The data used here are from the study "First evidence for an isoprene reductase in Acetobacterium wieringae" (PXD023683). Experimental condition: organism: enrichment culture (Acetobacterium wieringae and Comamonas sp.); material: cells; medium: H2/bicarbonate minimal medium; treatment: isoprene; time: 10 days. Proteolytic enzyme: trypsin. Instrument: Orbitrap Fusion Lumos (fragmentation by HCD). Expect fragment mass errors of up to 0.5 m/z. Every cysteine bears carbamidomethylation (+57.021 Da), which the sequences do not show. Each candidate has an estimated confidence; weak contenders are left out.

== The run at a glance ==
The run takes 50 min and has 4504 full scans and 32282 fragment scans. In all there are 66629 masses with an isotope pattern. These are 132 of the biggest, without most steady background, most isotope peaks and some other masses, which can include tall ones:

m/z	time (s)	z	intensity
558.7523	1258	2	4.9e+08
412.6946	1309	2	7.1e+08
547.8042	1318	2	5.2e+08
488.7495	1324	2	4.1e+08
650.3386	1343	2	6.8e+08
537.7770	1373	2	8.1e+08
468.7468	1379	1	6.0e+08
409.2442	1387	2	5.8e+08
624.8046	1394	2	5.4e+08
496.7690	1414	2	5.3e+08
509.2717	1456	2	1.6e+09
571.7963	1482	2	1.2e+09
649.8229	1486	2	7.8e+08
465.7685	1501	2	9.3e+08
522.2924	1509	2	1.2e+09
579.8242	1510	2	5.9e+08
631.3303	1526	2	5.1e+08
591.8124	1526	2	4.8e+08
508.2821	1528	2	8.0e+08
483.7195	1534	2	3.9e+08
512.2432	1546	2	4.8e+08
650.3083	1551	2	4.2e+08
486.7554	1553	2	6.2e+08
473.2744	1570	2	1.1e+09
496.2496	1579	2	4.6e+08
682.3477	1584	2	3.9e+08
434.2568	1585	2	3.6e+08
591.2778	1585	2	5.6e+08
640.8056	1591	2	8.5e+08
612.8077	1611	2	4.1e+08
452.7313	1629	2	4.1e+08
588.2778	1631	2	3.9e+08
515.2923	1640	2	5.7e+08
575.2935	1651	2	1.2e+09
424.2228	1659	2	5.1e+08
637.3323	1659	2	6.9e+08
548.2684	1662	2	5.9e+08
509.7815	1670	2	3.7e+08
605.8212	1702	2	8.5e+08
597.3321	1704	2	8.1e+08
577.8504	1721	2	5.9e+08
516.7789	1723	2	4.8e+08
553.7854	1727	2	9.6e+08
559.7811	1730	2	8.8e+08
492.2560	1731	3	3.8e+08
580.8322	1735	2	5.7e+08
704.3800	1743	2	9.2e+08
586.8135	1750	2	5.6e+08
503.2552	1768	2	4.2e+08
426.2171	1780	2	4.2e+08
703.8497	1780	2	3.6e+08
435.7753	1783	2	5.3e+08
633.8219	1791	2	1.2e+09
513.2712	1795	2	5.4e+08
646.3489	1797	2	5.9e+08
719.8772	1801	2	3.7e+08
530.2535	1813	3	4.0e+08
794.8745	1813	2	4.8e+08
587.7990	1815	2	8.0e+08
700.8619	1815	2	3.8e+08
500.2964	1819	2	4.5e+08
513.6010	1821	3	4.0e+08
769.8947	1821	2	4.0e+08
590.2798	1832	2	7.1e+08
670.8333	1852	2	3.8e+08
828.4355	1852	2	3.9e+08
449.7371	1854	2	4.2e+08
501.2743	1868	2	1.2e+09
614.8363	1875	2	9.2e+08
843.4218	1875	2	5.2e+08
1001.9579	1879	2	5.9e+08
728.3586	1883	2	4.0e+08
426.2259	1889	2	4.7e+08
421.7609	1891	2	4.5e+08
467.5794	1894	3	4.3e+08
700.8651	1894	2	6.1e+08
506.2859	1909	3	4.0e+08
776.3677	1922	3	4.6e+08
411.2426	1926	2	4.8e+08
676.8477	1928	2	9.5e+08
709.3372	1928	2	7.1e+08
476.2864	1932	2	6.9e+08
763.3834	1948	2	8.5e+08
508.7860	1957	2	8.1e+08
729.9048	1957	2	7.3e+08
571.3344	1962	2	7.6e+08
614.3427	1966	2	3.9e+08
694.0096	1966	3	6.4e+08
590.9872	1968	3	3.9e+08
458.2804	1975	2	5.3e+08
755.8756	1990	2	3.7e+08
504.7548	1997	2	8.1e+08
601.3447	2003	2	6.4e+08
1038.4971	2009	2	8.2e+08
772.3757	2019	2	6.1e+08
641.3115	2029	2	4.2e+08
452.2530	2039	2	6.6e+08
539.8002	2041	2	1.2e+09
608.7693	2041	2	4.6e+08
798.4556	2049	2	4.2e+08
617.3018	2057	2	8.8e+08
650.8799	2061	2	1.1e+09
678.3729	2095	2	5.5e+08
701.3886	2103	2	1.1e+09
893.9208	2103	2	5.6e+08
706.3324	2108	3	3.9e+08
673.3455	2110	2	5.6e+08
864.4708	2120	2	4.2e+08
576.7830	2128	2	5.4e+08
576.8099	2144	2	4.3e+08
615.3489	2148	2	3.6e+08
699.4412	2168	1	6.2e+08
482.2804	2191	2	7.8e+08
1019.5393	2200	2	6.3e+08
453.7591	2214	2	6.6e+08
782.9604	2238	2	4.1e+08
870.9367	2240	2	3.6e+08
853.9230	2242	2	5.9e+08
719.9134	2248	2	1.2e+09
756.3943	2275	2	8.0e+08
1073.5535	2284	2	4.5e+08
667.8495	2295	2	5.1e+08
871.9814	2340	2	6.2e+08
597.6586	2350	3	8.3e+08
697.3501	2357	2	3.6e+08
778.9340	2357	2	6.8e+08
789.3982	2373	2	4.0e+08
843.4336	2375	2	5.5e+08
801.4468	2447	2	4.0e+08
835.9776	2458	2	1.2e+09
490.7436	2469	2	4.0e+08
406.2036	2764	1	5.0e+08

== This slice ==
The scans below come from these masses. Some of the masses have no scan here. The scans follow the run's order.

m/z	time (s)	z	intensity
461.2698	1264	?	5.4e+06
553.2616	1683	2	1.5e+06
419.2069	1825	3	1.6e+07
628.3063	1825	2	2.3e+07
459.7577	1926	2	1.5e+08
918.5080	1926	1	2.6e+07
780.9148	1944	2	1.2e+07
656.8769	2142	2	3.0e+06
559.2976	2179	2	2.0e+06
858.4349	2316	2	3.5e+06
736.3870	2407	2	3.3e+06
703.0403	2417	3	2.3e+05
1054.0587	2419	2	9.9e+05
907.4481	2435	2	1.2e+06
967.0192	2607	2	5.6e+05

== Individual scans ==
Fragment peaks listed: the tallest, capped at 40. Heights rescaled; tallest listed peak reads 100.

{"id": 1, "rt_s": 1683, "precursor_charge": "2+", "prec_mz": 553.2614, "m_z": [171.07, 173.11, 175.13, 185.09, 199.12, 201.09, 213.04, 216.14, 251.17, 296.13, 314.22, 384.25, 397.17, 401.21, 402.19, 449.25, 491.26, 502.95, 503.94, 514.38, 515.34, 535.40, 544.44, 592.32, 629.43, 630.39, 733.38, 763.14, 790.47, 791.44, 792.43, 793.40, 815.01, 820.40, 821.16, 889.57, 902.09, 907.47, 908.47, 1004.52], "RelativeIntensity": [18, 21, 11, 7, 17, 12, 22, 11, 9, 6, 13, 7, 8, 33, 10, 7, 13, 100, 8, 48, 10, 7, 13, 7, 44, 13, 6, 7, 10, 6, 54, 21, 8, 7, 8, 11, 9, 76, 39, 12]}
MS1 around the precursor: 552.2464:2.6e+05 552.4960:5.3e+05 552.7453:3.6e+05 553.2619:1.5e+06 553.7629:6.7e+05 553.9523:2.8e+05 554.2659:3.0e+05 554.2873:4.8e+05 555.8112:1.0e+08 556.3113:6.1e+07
First choice: TPDYDLPER
Match confidence: secure
Labelled peaks: {"171.07": "a2+", "175.13": "y1+", "199.12": "b2+", "296.13": "b3-H2O+", "314.22": "b3+", "384.25": "y3-NH3+", "401.21": "y3+", "402.19": "y3+ iso1", "449.25": "a4+", "502.95": "y8++", "514.38": "y4+", "515.34": "y4+ iso1", "544.44": "parent-H2O++", "592.32": "b5+", "629.43": "y5+", "630.39": "y5+ iso1", "792.43": "y6+", "793.40": "y6+ iso1", "907.47": "y7+", "908.47": "y7+ iso1", "1004.52": "y8+"}

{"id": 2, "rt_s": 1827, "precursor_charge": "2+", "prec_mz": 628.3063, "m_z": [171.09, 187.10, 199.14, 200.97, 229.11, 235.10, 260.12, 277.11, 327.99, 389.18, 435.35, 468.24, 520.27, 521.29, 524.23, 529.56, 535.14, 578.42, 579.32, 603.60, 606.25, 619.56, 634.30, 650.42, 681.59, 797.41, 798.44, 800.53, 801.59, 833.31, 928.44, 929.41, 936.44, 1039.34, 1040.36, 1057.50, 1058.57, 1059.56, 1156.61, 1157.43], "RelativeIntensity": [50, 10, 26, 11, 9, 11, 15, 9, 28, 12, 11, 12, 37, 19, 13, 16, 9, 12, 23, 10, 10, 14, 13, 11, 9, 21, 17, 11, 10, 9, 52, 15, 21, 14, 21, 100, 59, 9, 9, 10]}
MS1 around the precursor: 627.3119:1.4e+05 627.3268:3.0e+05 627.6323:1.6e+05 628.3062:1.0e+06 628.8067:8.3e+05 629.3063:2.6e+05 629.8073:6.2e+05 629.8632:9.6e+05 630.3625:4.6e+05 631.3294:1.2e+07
First choice: VVEMFEDMKK
Match confidence: secure
Labelled peaks: {"171.09": "a2+", "199.14": "b2+", "389.18": "y3-NH3+", "520.27": "y8-H2O++", "521.29": "y4+", "606.25": "b5+", "619.56": "parent-H2O++", "650.42": "y5+", "797.41": "y6+", "928.44": "y7+", "929.41": "y7+ iso1", "1057.50": "y8+", "1058.57": "y8+ iso1", "1156.61": "y9+"}

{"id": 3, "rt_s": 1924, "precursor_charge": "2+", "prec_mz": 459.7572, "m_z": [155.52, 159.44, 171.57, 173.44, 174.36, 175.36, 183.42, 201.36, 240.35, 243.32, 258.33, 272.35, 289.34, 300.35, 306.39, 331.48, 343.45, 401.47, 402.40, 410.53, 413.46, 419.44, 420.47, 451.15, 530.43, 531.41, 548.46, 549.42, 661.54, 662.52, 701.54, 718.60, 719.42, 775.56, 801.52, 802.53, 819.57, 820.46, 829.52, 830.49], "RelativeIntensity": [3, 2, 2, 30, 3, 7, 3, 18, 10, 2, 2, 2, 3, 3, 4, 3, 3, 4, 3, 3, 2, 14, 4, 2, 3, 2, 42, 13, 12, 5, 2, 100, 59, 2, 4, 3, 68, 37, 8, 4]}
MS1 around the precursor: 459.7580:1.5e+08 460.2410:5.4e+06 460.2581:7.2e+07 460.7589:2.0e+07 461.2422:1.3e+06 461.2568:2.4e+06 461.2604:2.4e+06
First choice: VTGIELMR
Match confidence: secure
Labelled peaks: {"173.44": "a2+", "175.36": "y1+", "183.42": "b2-H2O+", "201.36": "b2+", "240.35": "b3-H2O+", "258.33": "b3+", "289.34": "y2-NH3+", "306.39": "y2+", "331.48": "y5++", "343.45": "a4+", "410.53": "y7++", "419.44": "y3+", "420.47": "y3+ iso1", "530.43": "y4-H2O+", "548.46": "y4+", "549.42": "y4+ iso1", "661.54": "y5+", "662.52": "y5+ iso1", "701.54": "y6-NH3+", "718.60": "y6+", "719.42": "y6+ iso1", "801.52": "y7-H2O+", "819.57": "y7+", "820.46": "y7+ iso1"}

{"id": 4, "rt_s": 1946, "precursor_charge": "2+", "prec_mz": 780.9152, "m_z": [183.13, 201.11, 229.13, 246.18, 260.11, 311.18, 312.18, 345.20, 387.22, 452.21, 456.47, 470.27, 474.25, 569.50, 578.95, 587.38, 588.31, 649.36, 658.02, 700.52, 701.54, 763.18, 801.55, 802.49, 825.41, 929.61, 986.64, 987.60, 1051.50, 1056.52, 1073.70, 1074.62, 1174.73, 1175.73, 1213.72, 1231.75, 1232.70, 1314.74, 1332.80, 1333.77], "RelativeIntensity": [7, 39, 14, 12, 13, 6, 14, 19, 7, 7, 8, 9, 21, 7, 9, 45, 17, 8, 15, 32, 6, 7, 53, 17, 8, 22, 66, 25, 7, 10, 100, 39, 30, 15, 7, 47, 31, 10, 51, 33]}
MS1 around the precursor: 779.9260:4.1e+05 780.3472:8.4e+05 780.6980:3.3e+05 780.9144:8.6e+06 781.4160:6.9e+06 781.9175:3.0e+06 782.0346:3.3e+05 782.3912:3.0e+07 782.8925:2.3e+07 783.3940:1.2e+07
First choice: EVTGTSGQTILEVAR
Match confidence: secure
Labelled peaks: {"201.11": "a2+", "229.13": "b2+", "246.18": "y2+", "312.18": "b3-H2O+", "345.20": "y3+", "387.22": "b4+", "470.27": "b5-H2O+", "474.25": "y4+", "569.50": "y5-H2O+", "578.95": "y11-H2O++", "587.38": "y5+", "588.31": "y5+ iso1", "658.02": "y13-H2O++", "700.52": "y6+", "701.54": "y6+ iso1", "801.55": "y7+", "802.49": "y7+ iso1", "929.61": "y8+", "986.64": "y9+", "987.60": "y9+ iso1", "1073.70": "y10+", "1074.62": "y10+ iso1", "1174.73": "y11+", "1175.73": "y11+ iso1", "1213.72": "y12-H2O+", "1231.75": "y12+", "1232.70": "y12+ iso1", "1314.74": "y13-H2O+", "1332.80": "y13+", "1333.77": "y13+ iso1"}

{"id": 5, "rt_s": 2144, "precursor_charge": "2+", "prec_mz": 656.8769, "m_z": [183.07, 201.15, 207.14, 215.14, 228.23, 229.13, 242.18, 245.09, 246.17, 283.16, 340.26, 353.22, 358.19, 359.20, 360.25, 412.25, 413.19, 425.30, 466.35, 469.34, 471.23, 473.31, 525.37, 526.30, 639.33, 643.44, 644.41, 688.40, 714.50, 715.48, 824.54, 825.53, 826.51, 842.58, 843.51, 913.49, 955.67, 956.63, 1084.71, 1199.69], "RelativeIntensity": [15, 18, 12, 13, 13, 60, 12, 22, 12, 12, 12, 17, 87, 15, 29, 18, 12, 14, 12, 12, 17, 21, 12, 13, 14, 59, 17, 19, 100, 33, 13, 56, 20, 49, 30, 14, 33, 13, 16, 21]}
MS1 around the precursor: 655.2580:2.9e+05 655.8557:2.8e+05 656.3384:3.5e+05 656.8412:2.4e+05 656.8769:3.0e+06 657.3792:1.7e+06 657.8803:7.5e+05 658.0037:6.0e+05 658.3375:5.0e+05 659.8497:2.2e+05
First choice: LDELQAGLLNVK
Match confidence: secure
Labelled peaks: {"201.15": "a2+", "228.23": "y2-H2O+", "229.13": "b2+", "246.17": "y2+", "340.26": "b3-H2O+", "358.19": "b3+", "359.20": "b3+ iso1", "360.25": "y3+", "471.23": "b4+", "473.31": "y4+", "643.44": "y6+", "644.41": "y6+ iso1", "714.50": "y7+", "715.48": "y7+ iso1", "824.54": "y8-H2O+", "825.53": "y8-NH3+", "826.51": "y8-NH3+ iso1", "842.58": "y8+", "843.51": "y8+ iso1", "955.67": "y9+", "956.63": "y9+ iso1", "1084.71": "y10+", "1199.69": "y11+"}

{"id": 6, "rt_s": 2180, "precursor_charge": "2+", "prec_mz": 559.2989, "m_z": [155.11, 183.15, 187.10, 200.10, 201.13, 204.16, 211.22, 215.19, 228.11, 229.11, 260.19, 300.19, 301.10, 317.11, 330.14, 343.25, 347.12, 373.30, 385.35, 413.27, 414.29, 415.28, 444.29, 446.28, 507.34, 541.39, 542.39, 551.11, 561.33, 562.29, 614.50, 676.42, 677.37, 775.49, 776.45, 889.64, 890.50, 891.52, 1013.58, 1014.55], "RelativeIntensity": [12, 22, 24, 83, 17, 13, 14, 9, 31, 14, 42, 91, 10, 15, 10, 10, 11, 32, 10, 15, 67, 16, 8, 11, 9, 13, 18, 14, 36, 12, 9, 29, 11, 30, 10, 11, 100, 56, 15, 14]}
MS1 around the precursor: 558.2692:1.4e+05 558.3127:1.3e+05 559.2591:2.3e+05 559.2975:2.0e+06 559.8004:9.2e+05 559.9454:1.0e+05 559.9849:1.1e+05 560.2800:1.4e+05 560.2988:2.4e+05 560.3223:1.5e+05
First choice: NLDVDFPLGK
Match confidence: secure
Labelled peaks: {"187.10": "y2-NH3+", "200.10": "a2+", "204.16": "y2+", "211.22": "b2-NH3+", "228.11": "b2+", "300.19": "y3-NH3+", "317.11": "y3+", "343.25": "b3+", "414.29": "y4+", "415.28": "y4+ iso1", "561.33": "y5+", "562.29": "y5+ iso1", "676.42": "y6+", "677.37": "y6+ iso1", "775.49": "y7+", "776.45": "y7+ iso1", "890.50": "y8+", "891.52": "y8+ iso1"}

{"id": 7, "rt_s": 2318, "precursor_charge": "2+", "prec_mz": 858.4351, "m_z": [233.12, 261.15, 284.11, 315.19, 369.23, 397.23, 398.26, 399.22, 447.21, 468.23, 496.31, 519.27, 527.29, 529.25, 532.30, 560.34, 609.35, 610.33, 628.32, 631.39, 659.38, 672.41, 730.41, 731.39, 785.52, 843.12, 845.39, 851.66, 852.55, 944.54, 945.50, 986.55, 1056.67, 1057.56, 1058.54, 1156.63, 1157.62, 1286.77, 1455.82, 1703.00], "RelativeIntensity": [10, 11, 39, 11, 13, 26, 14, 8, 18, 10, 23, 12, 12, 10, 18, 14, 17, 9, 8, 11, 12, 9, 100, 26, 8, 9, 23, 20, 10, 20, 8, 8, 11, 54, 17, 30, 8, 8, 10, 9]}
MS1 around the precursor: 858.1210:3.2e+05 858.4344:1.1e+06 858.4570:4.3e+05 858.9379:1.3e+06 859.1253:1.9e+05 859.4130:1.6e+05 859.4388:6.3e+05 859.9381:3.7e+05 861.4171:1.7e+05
First choice: YPADLVLVDPNWEGK
Match confidence: secure
Labelled peaks: {"233.12": "a2+", "261.15": "b2+", "315.19": "y3-H2O+ or b3-NH3+", "447.21": "b4+", "519.27": "y4+", "529.25": "y9++", "532.30": "a5+", "560.34": "b5+", "631.39": "a6+", "659.38": "b6+", "730.41": "y6+", "731.39": "y6+ iso1", "785.52": "b14++", "845.39": "y7+", "944.54": "y8+", "945.50": "y8+ iso1", "986.55": "b9+", "1057.56": "y9+", "1058.54": "y9+ iso1", "1156.63": "y10+", "1157.62": "y10+ iso1", "1455.82": "y13+"}

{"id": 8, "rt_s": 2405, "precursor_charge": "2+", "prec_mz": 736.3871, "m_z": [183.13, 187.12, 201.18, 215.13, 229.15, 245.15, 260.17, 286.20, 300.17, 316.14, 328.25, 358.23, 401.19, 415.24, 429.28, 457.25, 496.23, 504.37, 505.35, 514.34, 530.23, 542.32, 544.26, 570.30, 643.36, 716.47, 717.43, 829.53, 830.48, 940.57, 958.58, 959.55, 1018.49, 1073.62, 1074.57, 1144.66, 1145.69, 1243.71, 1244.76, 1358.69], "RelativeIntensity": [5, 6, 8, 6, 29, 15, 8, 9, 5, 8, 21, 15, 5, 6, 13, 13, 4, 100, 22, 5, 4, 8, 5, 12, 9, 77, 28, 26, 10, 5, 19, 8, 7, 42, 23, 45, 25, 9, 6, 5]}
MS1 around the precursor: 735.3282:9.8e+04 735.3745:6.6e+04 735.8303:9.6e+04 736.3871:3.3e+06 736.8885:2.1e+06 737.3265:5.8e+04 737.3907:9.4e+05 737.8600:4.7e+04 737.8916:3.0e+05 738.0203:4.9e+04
First choice: LDVADELPDPFIK
Match confidence: secure
Labelled peaks: {"201.18": "a2+", "229.15": "b2+", "260.17": "y2+", "300.17": "a3+", "328.25": "b3+", "415.24": "y7++", "496.23": "b5-H2O+", "504.37": "y4+", "505.35": "y4+ iso1", "514.34": "b5+", "643.36": "b6+", "716.47": "y6+", "717.43": "y6+ iso1", "829.53": "y7+", "830.48": "y7+ iso1", "958.58": "y8+", "959.55": "y8+ iso1", "1073.62": "y9+", "1074.57": "y9+ iso1", "1144.66": "y10+", "1145.69": "y10+ iso1", "1243.71": "y11+", "1244.76": "y11+ iso1", "1358.69": "y12+"}

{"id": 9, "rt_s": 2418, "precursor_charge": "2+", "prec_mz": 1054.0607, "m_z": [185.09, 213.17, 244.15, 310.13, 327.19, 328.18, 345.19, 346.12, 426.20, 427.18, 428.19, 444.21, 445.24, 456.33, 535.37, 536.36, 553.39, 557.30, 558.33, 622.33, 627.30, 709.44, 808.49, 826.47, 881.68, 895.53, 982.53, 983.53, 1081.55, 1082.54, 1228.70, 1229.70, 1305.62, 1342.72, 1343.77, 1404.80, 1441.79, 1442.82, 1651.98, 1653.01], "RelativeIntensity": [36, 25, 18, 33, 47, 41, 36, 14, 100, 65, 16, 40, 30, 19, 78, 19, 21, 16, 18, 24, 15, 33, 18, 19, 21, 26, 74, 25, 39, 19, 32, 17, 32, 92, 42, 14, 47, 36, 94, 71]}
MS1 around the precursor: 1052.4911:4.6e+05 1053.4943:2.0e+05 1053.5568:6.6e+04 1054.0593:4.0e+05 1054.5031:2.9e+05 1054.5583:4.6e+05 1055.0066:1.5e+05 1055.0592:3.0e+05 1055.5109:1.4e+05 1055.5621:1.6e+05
First choice: VIDQPIVNFVSSVSSPQYK
Match confidence: secure
Labelled peaks: {"185.09": "a2+", "213.17": "b2+", "310.13": "y2+", "456.33": "b4+", "535.37": "y4+", "553.39": "b5+", "622.33": "y5+", "709.44": "y6+", "808.49": "y7+", "826.47": "y15++", "881.68": "y16-H2O++", "895.53": "y8+", "982.53": "y9+", "983.53": "y9+ iso1", "1081.55": "y10+", "1082.54": "y10+ iso1", "1228.70": "y11+", "1229.70": "y11+ iso1", "1342.72": "y12+", "1343.77": "y12+ iso1", "1441.79": "y13+", "1442.82": "y13+ iso1", "1651.98": "y15+", "1653.01": "y15+ iso1"}

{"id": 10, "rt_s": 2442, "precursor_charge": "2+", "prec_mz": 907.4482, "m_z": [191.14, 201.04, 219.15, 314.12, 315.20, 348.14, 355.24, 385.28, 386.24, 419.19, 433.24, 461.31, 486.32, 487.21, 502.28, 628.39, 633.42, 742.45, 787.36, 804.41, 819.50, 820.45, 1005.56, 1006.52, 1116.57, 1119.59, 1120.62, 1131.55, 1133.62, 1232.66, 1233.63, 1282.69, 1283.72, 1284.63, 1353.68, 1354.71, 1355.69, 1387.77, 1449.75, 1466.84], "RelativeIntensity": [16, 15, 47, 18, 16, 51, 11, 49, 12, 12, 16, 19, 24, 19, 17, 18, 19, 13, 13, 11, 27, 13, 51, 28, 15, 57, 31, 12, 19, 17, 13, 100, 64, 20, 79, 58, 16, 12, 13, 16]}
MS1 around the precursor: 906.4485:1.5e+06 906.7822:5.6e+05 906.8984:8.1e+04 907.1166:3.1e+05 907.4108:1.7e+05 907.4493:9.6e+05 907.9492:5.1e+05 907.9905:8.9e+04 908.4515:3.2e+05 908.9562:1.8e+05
First choice: FAELAYNGEWFTPLR
Match confidence: secure
Labelled peaks: {"191.14": "a2+", "201.04": "b2-H2O+", "219.15": "b2+", "348.14": "b3+", "385.28": "y3+", "386.24": "y3+ iso1", "433.24": "a4+", "461.31": "b4+", "486.32": "y4+", "633.42": "y5+", "819.50": "y6+", "820.45": "y6+ iso1", "1005.56": "y8+", "1006.52": "y8+ iso1", "1119.59": "y9+", "1120.62": "y9+ iso1", "1282.69": "y10+", "1283.72": "y10+ iso1", "1353.68": "y11+", "1354.71": "y11+ iso1", "1449.75": "y12-NH3+", "1466.84": "y12+"}

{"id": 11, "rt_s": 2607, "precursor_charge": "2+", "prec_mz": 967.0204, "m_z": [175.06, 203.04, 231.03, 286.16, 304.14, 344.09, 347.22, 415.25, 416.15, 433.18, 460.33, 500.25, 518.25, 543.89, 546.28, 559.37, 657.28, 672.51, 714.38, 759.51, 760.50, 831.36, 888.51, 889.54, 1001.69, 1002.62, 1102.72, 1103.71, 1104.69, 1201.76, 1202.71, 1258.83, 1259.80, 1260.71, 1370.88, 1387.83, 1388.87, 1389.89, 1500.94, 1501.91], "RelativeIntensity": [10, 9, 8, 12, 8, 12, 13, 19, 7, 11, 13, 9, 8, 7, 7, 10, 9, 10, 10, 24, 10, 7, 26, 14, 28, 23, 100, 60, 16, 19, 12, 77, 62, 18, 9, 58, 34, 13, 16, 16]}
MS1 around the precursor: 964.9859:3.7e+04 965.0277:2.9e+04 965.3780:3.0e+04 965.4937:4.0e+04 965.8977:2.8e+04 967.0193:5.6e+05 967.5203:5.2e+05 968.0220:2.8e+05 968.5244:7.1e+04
First choice: AMTELEGVTLESIVIATR
Match confidence: secure
Labelled peaks: {"175.06": "y1+ or a2+", "203.04": "b2+", "286.16": "b3-H2O+", "304.14": "b3+", "347.22": "y3+", "415.25": "b4-H2O+", "433.18": "b4+", "460.33": "y4+", "518.25": "a5+", "546.28": "b5+", "559.37": "y5+", "657.28": "b6-H2O+", "672.51": "y6+", "714.38": "b7-H2O+", "759.51": "y7+", "760.50": "y7+ iso1", "831.36": "b8+", "888.51": "y8+", "889.54": "y8+ iso1", "1001.69": "y9+", "1002.62": "y9+ iso1", "1102.72": "y10+", "1103.71": "y10+ iso1", "1201.76": "y11+", "1202.71": "y11+ iso1", "1258.83": "y12+", "1259.80": "y12+ iso1", "1370.88": "y13-NH3+", "1387.83": "y13+", "1388.87": "y13+ iso1", "1500.94": "y14+", "1501.91": "y14+ iso1"}

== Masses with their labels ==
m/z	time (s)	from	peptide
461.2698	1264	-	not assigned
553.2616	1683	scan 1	TPDYDLPER
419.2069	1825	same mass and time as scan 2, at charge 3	VVEMFEDMKK
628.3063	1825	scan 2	VVEMFEDMKK
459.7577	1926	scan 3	VTGIELMR
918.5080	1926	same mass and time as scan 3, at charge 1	VTGIELMR
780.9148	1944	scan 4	EVTGTSGQTILEVAR
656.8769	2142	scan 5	LDELQAGLLNVK
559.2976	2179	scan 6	NLDVDFPLGK
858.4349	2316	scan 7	YPADLVLVDPNWEGK
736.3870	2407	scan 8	LDVADELPDPFIK
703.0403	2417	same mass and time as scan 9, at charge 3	VIDQPIVNFVSSVSSPQYK
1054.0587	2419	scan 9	VIDQPIVNFVSSVSSPQYK
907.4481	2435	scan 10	FAELAYNGEWFTPLR
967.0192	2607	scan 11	AMTELEGVTLESIVIATR